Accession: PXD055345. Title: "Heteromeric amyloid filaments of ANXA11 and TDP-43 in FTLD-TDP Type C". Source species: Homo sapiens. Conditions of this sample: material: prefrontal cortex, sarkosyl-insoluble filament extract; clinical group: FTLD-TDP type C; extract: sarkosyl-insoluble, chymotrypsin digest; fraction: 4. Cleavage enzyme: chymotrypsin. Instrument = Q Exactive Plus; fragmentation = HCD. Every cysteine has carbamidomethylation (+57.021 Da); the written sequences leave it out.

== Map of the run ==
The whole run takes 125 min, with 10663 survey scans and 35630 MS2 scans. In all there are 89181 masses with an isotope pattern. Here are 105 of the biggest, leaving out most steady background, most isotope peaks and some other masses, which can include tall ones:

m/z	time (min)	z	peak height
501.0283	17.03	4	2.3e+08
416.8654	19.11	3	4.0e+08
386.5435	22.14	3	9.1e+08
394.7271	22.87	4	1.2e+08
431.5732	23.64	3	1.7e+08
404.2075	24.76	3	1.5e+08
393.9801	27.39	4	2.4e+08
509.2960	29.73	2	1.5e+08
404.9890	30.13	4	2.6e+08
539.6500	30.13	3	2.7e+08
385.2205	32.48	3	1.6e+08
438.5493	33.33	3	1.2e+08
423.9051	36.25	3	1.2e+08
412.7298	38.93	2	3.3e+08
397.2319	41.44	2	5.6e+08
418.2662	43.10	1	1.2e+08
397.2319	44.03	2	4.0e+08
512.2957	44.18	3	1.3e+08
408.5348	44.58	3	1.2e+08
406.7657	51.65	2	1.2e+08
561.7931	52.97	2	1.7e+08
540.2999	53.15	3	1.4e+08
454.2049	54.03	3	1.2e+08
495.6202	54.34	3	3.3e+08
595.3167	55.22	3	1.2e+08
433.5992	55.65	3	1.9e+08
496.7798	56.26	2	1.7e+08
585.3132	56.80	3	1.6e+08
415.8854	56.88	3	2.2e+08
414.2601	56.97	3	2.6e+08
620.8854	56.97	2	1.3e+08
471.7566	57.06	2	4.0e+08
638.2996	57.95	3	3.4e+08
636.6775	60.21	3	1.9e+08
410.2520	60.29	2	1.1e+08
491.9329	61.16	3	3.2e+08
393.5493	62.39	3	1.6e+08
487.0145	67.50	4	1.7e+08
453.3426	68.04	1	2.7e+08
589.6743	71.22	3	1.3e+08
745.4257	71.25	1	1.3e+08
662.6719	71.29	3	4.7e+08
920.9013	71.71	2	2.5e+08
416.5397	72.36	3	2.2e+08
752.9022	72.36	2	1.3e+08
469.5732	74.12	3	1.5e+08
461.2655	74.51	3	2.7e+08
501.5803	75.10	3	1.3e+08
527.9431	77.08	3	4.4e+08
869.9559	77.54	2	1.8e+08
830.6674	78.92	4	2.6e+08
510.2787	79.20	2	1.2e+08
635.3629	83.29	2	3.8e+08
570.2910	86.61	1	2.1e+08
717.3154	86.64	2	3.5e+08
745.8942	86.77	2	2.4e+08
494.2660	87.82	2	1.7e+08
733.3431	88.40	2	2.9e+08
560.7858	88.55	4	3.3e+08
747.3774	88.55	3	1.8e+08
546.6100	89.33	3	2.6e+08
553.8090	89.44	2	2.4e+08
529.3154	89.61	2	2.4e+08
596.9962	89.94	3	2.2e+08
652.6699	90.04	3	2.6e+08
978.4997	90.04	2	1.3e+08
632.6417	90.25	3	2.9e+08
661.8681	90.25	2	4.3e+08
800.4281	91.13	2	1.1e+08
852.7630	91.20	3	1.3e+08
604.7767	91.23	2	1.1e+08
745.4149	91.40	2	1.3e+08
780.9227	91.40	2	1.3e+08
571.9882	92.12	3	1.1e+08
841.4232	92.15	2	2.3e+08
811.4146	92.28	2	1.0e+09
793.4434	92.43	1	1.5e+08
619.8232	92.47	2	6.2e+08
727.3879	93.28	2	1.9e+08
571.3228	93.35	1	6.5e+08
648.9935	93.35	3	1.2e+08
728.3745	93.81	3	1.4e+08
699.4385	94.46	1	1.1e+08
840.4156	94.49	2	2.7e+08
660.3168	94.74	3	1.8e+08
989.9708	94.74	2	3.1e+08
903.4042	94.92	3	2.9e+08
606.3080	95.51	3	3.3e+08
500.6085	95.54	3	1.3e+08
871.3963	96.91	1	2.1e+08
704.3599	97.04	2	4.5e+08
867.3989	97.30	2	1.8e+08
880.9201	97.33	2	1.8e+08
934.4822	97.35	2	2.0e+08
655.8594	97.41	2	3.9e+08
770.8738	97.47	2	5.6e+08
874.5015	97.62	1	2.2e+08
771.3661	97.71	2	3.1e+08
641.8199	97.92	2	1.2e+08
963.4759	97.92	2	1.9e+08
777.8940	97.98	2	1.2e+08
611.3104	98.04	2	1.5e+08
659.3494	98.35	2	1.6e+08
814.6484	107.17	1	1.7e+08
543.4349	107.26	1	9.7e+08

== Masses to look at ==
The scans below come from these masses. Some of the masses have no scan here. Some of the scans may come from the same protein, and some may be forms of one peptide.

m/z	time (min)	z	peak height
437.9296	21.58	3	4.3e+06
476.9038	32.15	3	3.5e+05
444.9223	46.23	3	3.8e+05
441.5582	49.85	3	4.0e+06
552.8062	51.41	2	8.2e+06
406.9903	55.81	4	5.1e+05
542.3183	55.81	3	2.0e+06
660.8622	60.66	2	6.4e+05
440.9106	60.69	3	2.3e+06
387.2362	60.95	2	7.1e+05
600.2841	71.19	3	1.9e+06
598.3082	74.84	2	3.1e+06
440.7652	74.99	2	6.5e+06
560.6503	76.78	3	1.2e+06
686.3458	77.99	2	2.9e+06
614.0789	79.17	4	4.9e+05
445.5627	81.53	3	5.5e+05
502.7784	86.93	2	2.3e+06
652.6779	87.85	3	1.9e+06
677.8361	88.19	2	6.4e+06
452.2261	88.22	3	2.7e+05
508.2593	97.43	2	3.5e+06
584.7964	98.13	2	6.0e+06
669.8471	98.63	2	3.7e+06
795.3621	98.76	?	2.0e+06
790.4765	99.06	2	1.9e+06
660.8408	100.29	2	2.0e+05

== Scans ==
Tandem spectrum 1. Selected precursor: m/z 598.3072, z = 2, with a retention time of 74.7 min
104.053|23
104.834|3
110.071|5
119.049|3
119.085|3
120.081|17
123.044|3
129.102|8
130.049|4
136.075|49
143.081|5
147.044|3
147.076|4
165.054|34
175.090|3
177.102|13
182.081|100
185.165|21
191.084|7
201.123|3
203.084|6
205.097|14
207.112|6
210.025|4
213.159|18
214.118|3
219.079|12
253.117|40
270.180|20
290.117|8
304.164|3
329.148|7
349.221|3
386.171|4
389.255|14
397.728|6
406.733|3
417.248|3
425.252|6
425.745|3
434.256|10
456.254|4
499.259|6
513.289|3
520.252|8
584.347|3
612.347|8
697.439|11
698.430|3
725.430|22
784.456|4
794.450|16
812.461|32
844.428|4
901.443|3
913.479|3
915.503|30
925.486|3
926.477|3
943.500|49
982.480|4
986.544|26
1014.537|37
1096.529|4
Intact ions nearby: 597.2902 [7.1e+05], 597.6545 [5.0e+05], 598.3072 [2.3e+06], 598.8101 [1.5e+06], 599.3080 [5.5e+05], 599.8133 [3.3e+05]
Best hit: VNERLISMAY - 99%
Explained peaks:
immonium M: 104.053
immonium Y: 136.075
internal MA-28: 175.090
y1: 182.081
internal SM-28: 191.084
internal IS: 201.123
internal MA: 203.084
b2: 214.118
internal SM: 219.079
y2: 253.117
internal SMA: 290.117
b7-18^2: 397.728
b7^2: 406.733
b4: 499.259
a5: 584.347
b5: 612.347
a6: 697.439
b6: 725.430
b7-18: 794.450
b7: 812.461
a8: 915.503
b8-18: 925.486
b8-17: 926.477
b8: 943.500
a9: 986.544
b9: 1014.537

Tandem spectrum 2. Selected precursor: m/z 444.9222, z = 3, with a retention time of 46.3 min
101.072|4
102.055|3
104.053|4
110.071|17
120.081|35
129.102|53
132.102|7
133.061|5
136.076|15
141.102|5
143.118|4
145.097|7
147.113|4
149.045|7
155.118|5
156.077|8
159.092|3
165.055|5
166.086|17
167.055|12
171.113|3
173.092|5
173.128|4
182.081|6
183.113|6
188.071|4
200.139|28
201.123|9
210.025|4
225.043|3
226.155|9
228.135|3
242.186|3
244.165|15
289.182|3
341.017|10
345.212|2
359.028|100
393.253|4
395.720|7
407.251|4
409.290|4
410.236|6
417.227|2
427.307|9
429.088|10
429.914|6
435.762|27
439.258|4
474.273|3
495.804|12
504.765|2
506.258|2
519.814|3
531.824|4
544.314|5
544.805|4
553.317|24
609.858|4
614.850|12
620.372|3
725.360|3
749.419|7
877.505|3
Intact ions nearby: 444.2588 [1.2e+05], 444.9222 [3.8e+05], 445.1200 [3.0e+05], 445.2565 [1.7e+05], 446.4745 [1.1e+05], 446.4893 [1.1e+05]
Best hit: NIDLKEKFTPK - 99%
Explained peaks:
immonium E: 102.055
immonium F: 120.081
y1-18: 129.102
y1: 147.113
a2: 200.139
y2-18: 226.155
b2: 228.135
y2: 244.165
y3: 345.212
y7^2: 439.258
y4-18: 474.273
y8^2: 495.804
internal EKFT: 506.258
y9-18^2: 544.314
y9-17^2: 544.805
y9^2: 553.317
y10^2: 609.858
y5: 620.372
y6: 749.419

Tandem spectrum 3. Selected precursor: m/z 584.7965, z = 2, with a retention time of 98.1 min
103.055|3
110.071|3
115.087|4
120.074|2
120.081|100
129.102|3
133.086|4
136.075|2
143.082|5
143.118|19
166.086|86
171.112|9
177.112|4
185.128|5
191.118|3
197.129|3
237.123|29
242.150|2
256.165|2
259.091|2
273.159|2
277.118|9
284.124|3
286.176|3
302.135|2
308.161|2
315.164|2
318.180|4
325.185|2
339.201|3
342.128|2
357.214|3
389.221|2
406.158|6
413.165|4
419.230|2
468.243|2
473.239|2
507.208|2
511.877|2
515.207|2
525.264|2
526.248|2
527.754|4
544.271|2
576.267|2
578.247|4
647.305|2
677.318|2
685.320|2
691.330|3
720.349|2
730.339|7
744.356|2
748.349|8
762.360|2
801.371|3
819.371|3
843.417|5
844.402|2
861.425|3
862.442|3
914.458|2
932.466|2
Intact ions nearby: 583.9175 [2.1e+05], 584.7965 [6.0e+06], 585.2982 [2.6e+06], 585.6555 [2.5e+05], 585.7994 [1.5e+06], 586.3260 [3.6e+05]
Best hit: GLFEETALAAF - 99%
Explained peaks:
internal AA-28: 115.087
immonium F: 120.081
internal AA: 143.082
a2: 143.118
y1: 166.086
b2: 171.112
internal AL: 185.128
y2: 237.123
internal ALA: 256.165
internal EE: 259.091
internal FE: 277.118
internal ETA-18: 284.124
internal TAL: 286.176
internal ETA: 302.135
y3: 308.161
b3: 318.180
internal TALA: 357.214
internal FEE: 406.158
internal FEET: 507.208
b5: 576.267
b6: 677.318
b7-18: 730.339
b7: 748.349
b8-18: 843.417
b8: 861.425
b9-18: 914.458
b9: 932.466

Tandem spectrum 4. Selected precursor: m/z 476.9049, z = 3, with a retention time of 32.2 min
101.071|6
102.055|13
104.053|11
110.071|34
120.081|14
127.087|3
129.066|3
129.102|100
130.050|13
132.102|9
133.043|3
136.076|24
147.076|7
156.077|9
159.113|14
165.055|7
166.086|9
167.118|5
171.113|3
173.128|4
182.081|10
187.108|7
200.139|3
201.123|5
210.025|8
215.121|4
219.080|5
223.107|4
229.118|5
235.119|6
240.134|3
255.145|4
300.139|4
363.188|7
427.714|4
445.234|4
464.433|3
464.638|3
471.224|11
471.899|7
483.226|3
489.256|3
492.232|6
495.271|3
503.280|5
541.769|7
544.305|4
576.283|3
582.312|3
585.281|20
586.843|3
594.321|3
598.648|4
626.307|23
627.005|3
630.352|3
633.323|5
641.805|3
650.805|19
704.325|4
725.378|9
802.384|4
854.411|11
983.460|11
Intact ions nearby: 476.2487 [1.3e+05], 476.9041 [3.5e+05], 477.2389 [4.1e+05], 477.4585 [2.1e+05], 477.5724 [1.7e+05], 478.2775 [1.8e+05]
Best hit: KMSVEEVCRKY - 99%
Explained peaks:
immonium E: 102.055
immonium M: 104.053
immonium C(cam): 133.043
immonium Y: 136.076
y2-17^2: 147.076
y1: 182.081
y5^2: 363.188
y6^2: 427.714
internal CRK: 445.234
p-17^3: 471.224
y7-18^2: 483.226
y7^2: 492.232
y8^2: 541.769
internal VCRK: 544.305
y9-18^2: 576.283
y9^2: 585.281
y4: 626.307
y10-18^2: 641.805
y10^2: 650.805
b6: 704.325
y5: 725.378
y6: 854.411
y7: 983.460

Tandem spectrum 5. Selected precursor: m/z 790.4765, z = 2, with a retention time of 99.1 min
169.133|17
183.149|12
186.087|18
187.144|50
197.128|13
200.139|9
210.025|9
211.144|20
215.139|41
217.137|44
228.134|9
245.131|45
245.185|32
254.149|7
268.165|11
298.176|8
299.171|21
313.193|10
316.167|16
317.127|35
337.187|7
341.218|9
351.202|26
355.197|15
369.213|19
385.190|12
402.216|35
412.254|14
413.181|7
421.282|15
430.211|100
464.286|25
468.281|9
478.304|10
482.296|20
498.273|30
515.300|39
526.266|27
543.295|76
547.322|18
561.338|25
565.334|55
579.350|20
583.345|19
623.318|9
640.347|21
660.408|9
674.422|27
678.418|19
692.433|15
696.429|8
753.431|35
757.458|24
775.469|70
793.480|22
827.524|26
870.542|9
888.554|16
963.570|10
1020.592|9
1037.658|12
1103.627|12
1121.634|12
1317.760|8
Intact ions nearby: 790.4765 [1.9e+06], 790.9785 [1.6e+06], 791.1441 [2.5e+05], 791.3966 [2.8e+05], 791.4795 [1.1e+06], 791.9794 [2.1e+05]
Best hit: IMANIPLPLGTITIL - 99%
Explained peaks:
a2: 217.137
b2: 245.131
y2: 245.185
internal PLG: 268.165
internal ANI: 299.171
b3: 316.167
internal MAN: 317.127
internal PLGT: 369.213
a4: 402.216
b4-17: 413.181
internal IPLP: 421.282
b4: 430.211
internal PLPLG: 478.304
internal PLGTI: 482.296
a5: 515.300
b5-17: 526.266
b5: 543.295
internal PLPLGT: 579.350
internal PLGTIT: 583.345
b6-17: 623.318
b6: 640.347
b7: 753.431
y8: 827.524
b9: 963.570
b10: 1020.592
y10: 1037.658
b11-18: 1103.627
b11: 1121.634
b13-18: 1317.760

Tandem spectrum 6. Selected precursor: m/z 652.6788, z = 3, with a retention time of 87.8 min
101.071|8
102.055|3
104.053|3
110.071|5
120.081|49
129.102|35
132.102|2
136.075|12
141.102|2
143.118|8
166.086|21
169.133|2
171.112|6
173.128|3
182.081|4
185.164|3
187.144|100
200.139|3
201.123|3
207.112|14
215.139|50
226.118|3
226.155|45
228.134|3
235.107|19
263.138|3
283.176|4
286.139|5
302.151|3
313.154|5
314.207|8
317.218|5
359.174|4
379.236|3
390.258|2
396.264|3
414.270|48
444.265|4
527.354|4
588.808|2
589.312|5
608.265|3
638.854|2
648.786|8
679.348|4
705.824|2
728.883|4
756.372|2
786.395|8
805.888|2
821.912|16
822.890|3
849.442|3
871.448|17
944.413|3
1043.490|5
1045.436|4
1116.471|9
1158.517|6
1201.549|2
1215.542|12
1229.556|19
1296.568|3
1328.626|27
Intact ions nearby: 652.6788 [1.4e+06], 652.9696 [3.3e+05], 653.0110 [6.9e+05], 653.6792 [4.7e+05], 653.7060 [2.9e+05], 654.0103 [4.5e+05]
Best hit: TLVADVNADRNMEIPKGL - 99%
Explained peaks:
immonium E: 102.055
immonium M: 104.053
y1: 132.102
y2-18: 171.112
a2: 187.144
b2: 215.139
internal PKG: 283.176
internal VAD: 286.139
b3: 314.207
y3: 317.218
y4: 414.270
y5: 527.354
y12^2: 679.348
y13^2: 728.883
y14^2: 786.395
y15^2: 821.912
y16^2: 871.448

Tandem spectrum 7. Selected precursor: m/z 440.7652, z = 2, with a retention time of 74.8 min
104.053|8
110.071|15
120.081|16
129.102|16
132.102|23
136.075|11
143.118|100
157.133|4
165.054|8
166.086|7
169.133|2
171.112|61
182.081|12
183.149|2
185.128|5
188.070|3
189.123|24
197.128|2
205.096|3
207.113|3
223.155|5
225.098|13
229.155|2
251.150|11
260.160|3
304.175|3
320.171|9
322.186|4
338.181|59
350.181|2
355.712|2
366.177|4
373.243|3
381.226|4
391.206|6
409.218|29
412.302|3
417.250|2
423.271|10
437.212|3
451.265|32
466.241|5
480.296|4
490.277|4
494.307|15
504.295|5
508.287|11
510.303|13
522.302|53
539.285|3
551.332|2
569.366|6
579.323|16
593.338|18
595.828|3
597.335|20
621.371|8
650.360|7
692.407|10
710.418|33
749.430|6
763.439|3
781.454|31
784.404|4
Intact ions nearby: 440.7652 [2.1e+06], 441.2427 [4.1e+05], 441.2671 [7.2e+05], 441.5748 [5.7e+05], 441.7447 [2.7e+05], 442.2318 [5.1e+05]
Best hit: VALSHIAGL - 99%
Explained peaks:
immonium H: 110.071
y1: 132.102
a2: 143.118
internal AL-28: 157.133
b2: 171.112
internal AL: 185.128
y2: 189.123
internal HI-28: 223.155
internal SH: 225.098
internal HI: 251.150
y3: 260.160
internal LSH-18: 320.171
internal HIA: 322.186
internal LSH: 338.181
y7^2: 355.712
y4: 373.243
internal ALSH: 409.218
internal LSHI: 451.265
b5-18: 490.277
b5: 508.287
y5: 510.303
y6-18: 579.323
y6: 597.335
b6: 621.371
b7: 692.407
y7: 710.418
b8: 749.430
y8-18: 763.439
y8: 781.454

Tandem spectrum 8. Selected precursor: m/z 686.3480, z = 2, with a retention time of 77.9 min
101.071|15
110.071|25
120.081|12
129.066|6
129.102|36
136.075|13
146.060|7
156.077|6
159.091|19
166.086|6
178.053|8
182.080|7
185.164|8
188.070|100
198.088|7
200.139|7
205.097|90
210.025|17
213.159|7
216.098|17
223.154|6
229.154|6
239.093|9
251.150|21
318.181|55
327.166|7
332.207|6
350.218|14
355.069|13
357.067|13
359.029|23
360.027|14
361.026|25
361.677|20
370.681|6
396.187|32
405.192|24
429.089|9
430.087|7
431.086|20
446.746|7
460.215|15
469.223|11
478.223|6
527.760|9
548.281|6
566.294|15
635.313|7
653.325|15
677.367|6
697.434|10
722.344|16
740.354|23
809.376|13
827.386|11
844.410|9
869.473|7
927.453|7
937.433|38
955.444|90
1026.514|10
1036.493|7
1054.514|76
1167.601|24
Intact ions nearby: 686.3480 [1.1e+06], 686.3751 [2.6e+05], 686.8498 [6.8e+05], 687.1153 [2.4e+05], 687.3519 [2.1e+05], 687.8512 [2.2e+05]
Best hit: HLVSESSSQVLW - 99%
Explained peaks:
immonium Q: 101.071
immonium H: 110.071
immonium W: 159.091
internal LV-28: 185.164
internal SQ-18: 198.088
y1: 205.097
internal LV: 213.159
internal SQ: 216.098
a2: 223.154
b2: 251.150
y2: 318.181
b6^2: 327.166
b3-18: 332.207
b3: 350.218
b7-18^2: 361.677
b7^2: 370.681
b8-18^2: 405.192
b9-18^2: 469.223
b9^2: 478.223
b10^2: 527.760
b5-18: 548.281
b5: 566.294
b6-18: 635.313
b6: 653.325
b7-18: 722.344
b7: 740.354
b8-18: 809.376
b8: 827.386
a9: 927.453
b9-18: 937.433
b9: 955.444
a10: 1026.514
b10-18: 1036.493
b10: 1054.514
b11: 1167.601

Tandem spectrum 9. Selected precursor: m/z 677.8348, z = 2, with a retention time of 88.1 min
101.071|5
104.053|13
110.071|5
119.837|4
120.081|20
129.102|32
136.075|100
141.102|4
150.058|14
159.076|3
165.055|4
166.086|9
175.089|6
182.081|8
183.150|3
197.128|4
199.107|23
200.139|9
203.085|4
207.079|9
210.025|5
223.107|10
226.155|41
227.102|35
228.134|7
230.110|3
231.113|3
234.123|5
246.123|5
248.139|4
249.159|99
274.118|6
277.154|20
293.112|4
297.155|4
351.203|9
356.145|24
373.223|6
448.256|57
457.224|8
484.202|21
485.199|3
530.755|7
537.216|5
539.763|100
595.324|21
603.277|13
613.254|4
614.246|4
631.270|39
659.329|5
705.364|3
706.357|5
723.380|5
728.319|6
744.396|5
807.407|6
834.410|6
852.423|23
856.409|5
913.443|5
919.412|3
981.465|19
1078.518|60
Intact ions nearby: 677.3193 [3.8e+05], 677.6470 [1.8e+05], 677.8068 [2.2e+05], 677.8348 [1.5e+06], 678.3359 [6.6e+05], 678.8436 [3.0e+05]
Best hit: YLPEEQFPKGF - 99%
Explained peaks:
immonium Q: 101.071
immonium F: 120.081
immonium Y: 136.075
y1: 166.086
internal PE-28: 199.107
y2: 223.107
internal PK: 226.155
internal PE: 227.102
a2: 249.159
b2: 277.154
y3: 351.203
internal PEE: 356.145
internal FPK: 373.223
y4: 448.256
internal PEEQ: 484.202
y9-18^2: 530.755
y9^2: 539.763
y5: 595.324
internal PEEQF: 631.270
y6-17: 706.357
y6: 723.380
internal PEEQFP: 728.319
y7-18: 834.410
y7: 852.423
y8: 981.465
y9: 1078.518

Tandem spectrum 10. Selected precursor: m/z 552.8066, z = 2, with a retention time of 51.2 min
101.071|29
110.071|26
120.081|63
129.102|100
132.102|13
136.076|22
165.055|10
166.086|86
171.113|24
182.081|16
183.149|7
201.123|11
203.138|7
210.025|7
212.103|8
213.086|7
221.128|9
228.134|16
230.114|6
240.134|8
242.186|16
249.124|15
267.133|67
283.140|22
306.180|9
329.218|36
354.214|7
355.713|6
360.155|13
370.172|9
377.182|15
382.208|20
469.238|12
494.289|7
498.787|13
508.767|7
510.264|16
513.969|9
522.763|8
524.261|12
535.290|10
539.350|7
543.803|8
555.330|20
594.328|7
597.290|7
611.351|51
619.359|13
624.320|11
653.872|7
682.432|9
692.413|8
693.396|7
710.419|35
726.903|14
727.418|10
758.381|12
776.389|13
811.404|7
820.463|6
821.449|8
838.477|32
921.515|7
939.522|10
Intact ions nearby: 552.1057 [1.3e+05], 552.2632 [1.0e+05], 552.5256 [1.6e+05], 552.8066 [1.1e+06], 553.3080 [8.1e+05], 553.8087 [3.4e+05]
Best hit: KLSPGQVQTF - 99%
Explained peaks:
immonium Q: 101.071
immonium F: 120.081
y1: 166.086
internal LS: 201.123
internal QT-18: 212.103
internal QV: 228.134
internal QT: 230.114
b2: 242.186
y2-18: 249.124
y2: 267.133
internal PGQ: 283.140
b6^2: 306.180
b3: 329.218
b7^2: 355.713
internal SPGQ: 370.172
y3-18: 377.182
internal PGQV: 382.208
internal PGQVQ: 510.264
p-18^2: 543.803
b6-17: 594.328
b6: 611.351
b7-18: 692.413
b7-17: 693.396
b7: 710.419
y7-18: 758.381
y7: 776.389
b8-18: 820.463
b8-17: 821.449
b8: 838.477
b9-18: 921.515
b9: 939.522

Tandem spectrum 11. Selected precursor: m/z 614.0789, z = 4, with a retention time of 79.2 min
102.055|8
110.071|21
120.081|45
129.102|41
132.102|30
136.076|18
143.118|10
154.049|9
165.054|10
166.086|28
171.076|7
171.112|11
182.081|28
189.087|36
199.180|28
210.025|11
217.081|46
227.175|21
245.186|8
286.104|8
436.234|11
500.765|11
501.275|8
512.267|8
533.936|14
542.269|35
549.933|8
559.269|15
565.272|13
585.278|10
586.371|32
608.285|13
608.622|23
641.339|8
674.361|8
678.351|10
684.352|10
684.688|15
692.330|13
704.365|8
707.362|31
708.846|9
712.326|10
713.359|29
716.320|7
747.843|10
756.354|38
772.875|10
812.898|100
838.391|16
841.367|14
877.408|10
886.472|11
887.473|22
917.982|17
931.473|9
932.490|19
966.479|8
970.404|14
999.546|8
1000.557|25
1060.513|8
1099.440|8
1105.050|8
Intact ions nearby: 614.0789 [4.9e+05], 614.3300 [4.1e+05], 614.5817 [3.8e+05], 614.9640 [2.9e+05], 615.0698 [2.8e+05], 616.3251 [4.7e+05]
Best hit: KGGQDNIPVLKRDVAGDASESALL - 90%
Explained peaks:
immonium E: 102.055
y1: 132.102
y2-18: 227.175
y2: 245.186
b19^3: 641.339
b20^3: 684.352
b20^3 isotope: 684.688
y14-18^2: 707.362
b7: 713.359
b18^2: 917.982
b22^2: 1105.050

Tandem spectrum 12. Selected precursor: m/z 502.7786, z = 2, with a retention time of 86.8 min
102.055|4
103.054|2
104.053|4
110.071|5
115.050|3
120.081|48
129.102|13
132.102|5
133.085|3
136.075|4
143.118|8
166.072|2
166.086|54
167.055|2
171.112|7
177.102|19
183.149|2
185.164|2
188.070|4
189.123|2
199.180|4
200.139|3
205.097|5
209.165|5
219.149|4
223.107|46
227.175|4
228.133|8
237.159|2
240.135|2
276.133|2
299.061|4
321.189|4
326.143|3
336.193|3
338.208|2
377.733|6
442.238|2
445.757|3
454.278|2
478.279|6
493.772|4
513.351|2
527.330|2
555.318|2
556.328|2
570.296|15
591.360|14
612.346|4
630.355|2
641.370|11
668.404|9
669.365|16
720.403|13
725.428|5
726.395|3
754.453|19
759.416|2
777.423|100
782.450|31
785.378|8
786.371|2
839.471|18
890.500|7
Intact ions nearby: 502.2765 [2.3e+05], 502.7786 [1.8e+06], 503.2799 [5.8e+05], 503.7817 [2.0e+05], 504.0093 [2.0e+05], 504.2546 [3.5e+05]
Best hit: GGLGERVLGF - 99%
Explained peaks:
immonium E: 102.055
b2: 115.050
immonium F: 120.081
internal GL-28: 143.118
y1: 166.086
internal GL: 171.112
a3: 200.139
y2-18: 205.097
y2: 223.107
b3: 228.133
y3: 336.193
internal GERV: 442.238
y8^2: 445.757
p-18^2: 493.772
b6: 570.296
y5: 591.360
a7: 641.370
b7: 669.365
y6: 720.403
a8: 754.453
y7-18: 759.416
y7: 777.423
b8: 782.450
b9: 839.471
y8: 890.500

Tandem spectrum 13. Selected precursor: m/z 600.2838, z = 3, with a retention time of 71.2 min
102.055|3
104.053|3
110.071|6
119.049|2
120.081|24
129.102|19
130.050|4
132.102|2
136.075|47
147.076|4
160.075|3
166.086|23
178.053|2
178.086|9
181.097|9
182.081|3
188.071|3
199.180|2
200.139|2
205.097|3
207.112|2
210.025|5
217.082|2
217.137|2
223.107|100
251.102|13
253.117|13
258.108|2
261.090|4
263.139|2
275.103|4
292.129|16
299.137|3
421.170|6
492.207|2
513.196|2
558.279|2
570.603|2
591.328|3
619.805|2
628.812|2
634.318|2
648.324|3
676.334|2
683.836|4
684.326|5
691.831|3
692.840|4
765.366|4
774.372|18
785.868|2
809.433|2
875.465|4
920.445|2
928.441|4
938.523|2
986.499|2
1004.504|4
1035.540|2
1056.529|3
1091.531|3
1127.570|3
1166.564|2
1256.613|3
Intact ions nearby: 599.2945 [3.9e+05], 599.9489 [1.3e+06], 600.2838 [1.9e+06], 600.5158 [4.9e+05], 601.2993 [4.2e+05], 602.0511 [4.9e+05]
Best hit: SYYQEAKSSKIMESF isolated at M+1 - 99%
Explained peaks:
immonium E: 102.055
immonium M: 104.053
immonium F: 120.081
immonium Y: 136.075
y1: 166.086
internal AK: 200.139
internal ES: 217.082
a2: 223.107
b2: 251.102
y2: 253.117
internal QE: 258.108
internal ME: 261.090
internal YQ: 292.129
internal YQE: 421.170
internal YQEA: 492.207
y4: 513.196
y11-18^2: 619.805
y11^2: 628.812
b11-18^2: 634.318
y12-18^2: 683.836
y12-17^2: 684.326
y12^2: 692.840
y13-18^2: 765.366
y13^2: 774.372
y8: 928.441
y9: 1056.529
y10: 1127.570
y11: 1256.613

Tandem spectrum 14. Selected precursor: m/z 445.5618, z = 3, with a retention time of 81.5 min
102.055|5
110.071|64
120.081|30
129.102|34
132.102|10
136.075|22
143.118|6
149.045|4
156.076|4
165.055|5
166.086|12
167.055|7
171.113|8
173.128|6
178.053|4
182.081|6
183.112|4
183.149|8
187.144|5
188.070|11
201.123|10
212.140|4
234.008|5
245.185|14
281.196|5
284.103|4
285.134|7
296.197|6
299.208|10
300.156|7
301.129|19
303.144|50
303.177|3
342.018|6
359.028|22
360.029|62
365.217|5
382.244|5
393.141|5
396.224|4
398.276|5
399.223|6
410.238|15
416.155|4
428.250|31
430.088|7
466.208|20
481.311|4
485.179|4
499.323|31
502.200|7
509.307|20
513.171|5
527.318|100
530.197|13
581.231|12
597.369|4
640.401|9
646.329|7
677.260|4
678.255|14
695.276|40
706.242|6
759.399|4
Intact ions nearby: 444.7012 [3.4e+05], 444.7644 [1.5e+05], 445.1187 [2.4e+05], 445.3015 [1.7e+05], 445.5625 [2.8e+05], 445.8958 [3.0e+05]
Best hit: KGLEVINDYHF - 99%
Explained peaks:
immonium E: 102.055
immonium H: 110.071
immonium F: 120.081
immonium Y: 136.075
internal GL-28: 143.118
y1: 166.086
internal GL: 171.113
b3-18: 281.196
y2-18: 285.134
b3: 299.208
internal GLE: 300.156
internal YH: 301.129
y2: 303.144
internal NDY: 393.141
internal GLEV: 399.223
b4-18: 410.238
internal DYH: 416.155
b4: 428.250
y3: 466.208
a5: 499.323
b5-18: 509.307
b5: 527.318
internal NDYH: 530.197
y4: 581.231
b6: 640.401
y5-18: 677.260
y5-17: 678.255
y5: 695.276

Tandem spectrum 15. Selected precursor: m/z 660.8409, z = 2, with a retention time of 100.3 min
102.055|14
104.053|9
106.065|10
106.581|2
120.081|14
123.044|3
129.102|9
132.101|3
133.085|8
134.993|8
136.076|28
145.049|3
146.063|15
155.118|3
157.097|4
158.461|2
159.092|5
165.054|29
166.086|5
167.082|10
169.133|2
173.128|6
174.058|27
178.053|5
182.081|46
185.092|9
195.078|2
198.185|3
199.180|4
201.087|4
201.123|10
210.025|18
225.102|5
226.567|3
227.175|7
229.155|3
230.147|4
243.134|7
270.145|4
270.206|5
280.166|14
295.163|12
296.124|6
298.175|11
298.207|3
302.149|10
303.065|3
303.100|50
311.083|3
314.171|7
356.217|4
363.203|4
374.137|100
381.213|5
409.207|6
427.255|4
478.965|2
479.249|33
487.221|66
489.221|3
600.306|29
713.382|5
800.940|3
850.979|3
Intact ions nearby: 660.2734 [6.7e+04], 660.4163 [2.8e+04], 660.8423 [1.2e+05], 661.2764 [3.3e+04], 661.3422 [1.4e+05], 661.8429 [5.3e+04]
Best hit: [Acetyl]-MEALILEPSLY - 99%
Explained peaks:
immonium E: 102.055
immonium M: 104.053
immonium Y: 136.076
a1: 146.063
internal PS-28: 157.097
internal PS-18: 167.082
internal SL-28: 173.128
b1: 174.058
y1: 182.081
internal PS: 185.092
internal LI-28: 199.180
internal EA: 201.087
internal SL: 201.123
internal LI: 227.175
internal LE: 243.134
internal PSL-18: 280.166
y2: 295.163
internal PSL: 298.175
b2: 303.100
internal EAL: 314.171
internal ILE: 356.217
b3: 374.137
internal EALI: 427.255
y4: 479.249
b4: 487.221
b5: 600.306
b6: 713.382

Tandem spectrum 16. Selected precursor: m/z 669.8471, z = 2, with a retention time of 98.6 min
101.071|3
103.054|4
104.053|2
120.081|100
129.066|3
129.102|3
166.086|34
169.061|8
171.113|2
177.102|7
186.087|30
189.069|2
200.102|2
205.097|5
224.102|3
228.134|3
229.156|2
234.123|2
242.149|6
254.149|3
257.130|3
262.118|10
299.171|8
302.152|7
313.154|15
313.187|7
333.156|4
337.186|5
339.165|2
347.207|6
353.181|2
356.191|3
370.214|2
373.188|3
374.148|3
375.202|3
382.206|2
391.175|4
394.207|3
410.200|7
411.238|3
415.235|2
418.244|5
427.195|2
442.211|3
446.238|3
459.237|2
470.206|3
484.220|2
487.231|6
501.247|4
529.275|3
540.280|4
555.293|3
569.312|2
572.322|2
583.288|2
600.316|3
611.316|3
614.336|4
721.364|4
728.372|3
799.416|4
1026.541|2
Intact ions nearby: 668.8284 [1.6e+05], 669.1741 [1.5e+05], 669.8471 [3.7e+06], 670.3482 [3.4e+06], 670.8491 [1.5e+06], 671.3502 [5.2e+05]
Best hit: GQIGMIQALGGFF - 99%
Explained peaks:
immonium Q: 101.071
immonium M: 104.053
immonium F: 120.081
y1: 166.086
b2-17: 169.061
internal IG: 171.113
internal GF-28: 177.102
b2: 186.087
internal GM: 189.069
internal QA: 200.102
internal GF: 205.097
internal LGG: 228.134
internal QI: 242.149
internal GGF: 262.118
b3: 299.171
internal IGM: 302.152
y2: 313.154
internal IQA: 313.187
b4-17: 339.165
b4: 356.191
internal MIQ: 373.188
internal LGGF: 375.202
internal IGMI: 415.235
y4: 427.195
a5: 459.237
b5-17: 470.206
b5: 487.231
y5: 540.280
a6: 572.322
b6-17: 583.288
b6: 600.316
y6: 611.316
b7: 728.372
b8: 799.416
b11: 1026.541

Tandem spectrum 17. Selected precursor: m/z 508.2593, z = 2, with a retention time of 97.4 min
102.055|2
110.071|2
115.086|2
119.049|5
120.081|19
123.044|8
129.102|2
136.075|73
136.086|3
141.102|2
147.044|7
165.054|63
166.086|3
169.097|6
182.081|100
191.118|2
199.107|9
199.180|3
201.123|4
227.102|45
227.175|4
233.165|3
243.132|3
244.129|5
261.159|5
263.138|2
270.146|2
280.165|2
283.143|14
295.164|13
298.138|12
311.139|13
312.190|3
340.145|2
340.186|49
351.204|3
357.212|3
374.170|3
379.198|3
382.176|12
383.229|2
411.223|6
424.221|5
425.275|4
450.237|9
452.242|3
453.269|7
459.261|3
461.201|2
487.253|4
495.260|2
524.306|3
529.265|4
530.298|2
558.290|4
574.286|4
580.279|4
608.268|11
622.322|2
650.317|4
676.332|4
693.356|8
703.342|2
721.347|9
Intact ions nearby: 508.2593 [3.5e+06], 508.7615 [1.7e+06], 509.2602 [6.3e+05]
Best hit: TVGGTAYAIY - 95% or FYAPELLY - 5%
Explained peaks, taking the likeliest candidate:
immonium Y: 136.075
y1: 182.081
b2: 201.123
y2: 295.164
b6: 487.253
y4: 529.265
a7: 622.322
b7: 650.317
a8: 693.356
b8-18: 703.342
b8: 721.347

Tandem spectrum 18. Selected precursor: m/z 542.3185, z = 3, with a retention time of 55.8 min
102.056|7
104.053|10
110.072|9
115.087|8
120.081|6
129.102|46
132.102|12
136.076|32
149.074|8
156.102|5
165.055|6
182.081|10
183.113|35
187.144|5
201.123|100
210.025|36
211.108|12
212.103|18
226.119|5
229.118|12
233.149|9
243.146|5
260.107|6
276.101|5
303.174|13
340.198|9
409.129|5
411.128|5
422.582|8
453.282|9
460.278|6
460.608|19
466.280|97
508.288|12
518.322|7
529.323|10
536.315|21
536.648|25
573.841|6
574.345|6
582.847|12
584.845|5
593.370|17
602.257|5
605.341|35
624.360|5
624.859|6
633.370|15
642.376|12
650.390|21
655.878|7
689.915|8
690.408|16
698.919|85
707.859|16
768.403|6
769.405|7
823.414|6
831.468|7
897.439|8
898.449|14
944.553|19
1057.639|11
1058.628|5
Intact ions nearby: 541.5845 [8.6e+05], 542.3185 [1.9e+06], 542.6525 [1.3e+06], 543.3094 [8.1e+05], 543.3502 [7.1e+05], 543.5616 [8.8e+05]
Best hit: EVPNKIINRAKETL - 99%
Explained peaks:
a1: 102.056
y1: 132.102
a2: 201.123
b2-18: 211.108
b2: 229.118
y2: 233.149
internal PNK: 340.198
internal PNKI: 453.282
y12^3: 466.280
y9^2: 529.323
p-18^3: 536.315
p-18^3 isotope: 536.648
y10^2: 593.370
y11^2: 650.390
y12-18^2: 689.915
y12-17^2: 690.408
y12^2: 698.919
y7: 831.468
y8: 944.553
y9: 1057.639

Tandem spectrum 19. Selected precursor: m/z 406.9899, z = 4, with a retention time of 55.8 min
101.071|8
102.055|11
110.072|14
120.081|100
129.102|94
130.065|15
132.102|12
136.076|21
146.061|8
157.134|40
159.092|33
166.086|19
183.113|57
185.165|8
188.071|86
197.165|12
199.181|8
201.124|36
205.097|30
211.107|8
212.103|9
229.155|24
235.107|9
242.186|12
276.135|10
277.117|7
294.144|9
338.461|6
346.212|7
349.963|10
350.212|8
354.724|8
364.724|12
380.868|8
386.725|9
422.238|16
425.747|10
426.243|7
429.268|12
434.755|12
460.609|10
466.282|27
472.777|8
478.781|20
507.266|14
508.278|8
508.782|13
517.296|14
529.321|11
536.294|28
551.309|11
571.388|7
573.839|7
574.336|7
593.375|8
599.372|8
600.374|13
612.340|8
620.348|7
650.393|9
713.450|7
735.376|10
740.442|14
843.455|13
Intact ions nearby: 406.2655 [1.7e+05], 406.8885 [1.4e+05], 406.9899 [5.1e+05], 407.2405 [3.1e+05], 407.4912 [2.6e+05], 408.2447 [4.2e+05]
Same neutral mass as scan 18, at another charge and at about the same time. The peaks in common include scan 18's y1, y9^2, y10^2, y11^2 and y12^3.
Best hit: EVPNKIINRAKETL - 90%
Explained peaks:
a1: 102.055
y1: 132.102
a2: 201.124
b2-18: 211.107
y12^4: 349.963
y6-18^2: 350.212
y12^3: 466.282
y8^2: 472.777
y9^2: 529.321
y10^2: 593.375
y11^2: 650.393

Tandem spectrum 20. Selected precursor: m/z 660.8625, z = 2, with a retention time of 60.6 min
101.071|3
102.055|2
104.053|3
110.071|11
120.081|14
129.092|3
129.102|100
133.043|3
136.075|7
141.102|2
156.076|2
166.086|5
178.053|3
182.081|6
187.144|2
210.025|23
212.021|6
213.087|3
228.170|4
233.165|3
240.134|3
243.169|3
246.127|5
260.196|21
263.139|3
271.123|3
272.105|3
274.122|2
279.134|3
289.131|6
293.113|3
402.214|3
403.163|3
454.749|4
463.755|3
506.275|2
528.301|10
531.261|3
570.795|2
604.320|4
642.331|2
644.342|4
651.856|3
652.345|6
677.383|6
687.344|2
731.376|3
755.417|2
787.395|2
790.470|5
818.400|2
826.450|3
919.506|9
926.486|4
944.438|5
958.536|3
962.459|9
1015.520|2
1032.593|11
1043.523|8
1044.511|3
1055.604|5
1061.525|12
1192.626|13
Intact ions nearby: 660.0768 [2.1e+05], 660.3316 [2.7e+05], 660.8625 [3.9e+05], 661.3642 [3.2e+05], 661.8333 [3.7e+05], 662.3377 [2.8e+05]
Best hit: KCIELSSGSVKL - 99%
Explained peaks:
immonium E: 102.055
immonium C(cam): 133.043
y2-17: 243.169
y2: 260.196
b2-18: 271.123
b2-17: 272.105
b2: 289.131
b3: 402.214
internal CIE: 403.163
b4: 531.261
b5: 644.342
p-18^2: 651.856
p-17^2: 652.345
y7: 677.383
b6: 731.376
y8: 790.470
b7: 818.400
y9: 919.506
b9-18: 944.438
b9: 962.459
y10: 1032.593
b10-18: 1043.523
b10-17: 1044.511
b10: 1061.525
y11: 1192.626

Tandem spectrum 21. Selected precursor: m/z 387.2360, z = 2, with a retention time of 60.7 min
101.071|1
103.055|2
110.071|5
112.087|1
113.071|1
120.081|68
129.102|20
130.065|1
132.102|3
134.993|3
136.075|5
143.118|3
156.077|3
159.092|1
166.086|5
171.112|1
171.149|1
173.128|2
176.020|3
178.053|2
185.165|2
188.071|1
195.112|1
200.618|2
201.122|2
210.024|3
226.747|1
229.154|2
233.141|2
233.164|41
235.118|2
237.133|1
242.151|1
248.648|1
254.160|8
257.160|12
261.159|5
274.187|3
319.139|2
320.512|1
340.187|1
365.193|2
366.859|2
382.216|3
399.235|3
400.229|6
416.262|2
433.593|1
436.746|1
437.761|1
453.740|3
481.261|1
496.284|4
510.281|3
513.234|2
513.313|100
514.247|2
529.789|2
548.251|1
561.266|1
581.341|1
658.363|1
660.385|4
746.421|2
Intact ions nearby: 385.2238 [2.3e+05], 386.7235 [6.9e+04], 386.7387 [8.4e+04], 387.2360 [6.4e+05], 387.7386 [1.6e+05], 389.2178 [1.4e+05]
Best hit: LFPVARA - 40% or LFPRGAL - 25%
Explained peaks, taking the likeliest candidate:
immonium R-17: 112.087
immonium F: 120.081
internal VA-28: 143.118
internal VA: 171.112
a2: 233.164
y5-17^2: 248.648
y5^2: 257.160
b2: 261.159
y4-17: 399.235
y4: 416.262
y5-17: 496.284
y5: 513.313
y6: 660.385

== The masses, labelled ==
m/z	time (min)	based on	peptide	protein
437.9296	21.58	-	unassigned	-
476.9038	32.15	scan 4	KMSVEEVCRKY	ATP1A3
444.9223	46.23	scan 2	NIDLKEKFTPK	IFI16
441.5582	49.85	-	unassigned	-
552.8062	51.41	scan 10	KLSPGQVQTF	TMEM109
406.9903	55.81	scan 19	EVPNKIINRAKETL	IFI16
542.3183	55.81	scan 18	EVPNKIINRAKETL	IFI16
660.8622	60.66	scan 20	KCIELSSGSVKL	ATP1A3
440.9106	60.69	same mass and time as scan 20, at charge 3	KCIELSSGSVKL	ATP1A3
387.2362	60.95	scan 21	LFPVARA (only a guess)	-
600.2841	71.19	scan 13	SYYQEAKSSKIMESF isolated at M+1	ATP1A3 (or a close relative)
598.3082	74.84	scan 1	VNERLISMAY	ATP1A3 (or a close relative)
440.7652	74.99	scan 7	VALSHIAGL	ATP1A3
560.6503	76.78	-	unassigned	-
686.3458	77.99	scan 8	HLVSESSSQVLW	TMEM109
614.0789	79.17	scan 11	KGGQDNIPVLKRDVAGDASESALL	ATP1A3
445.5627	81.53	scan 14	KGLEVINDYHF	IFI16 (or a close relative)
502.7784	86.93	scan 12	GGLGERVLGF	ATP1A3 (or a close relative)
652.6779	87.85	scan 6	TLVADVNADRNMEIPKGL	IFI16
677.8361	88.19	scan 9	YLPEEQFPKGF	ATP1A3
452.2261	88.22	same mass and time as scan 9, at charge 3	YLPEEQFPKGF	ATP1A3
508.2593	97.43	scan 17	TVGGTAYAIY	COX7A2 (or a close relative)
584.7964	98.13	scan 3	GLFEETALAAF	ATP1A3 (or a close relative)
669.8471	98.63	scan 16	GQIGMIQALGGFF	ATP1A3 (or a close relative)
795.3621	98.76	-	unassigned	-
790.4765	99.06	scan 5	IMANIPLPLGTITIL	ATP1A3
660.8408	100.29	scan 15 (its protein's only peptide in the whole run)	[Acetyl]-MEALILEPSLY	COPZ1 (rests on one peptide)

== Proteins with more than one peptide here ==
- Scans 1, 3, 4, 5, 7, 9, 11, 12, 13, 16 and 20: 11 peptides of Sodium/potassium-transporting ATPase subunit alpha-3 (ATP1A3, P13637). These scans cover residues 35-45, 137-151, 409-417, 424-459, 536-545, 549-559, 784-798, 835-857 and 947-957 of its 1013 residues. 5 of the peptides could also come from a close relative.
- Scans 2, 6, 14, 18 and 19: 4 peptides of Gamma-interferon-inducible protein 16 (IFI16, Q16666). These scans cover residues 12-22, 289-302, 617-627 and 648-665 of its 785 residues. 1 of the peptides could also come from a close relative.
- Scans 8 and 10: 2 peptides of Voltage-gated monoatomic cation channel TMEM109 (TMEM109, Q9BVC6). These scans cover residues 75-86 and 122-131 of its 243 residues.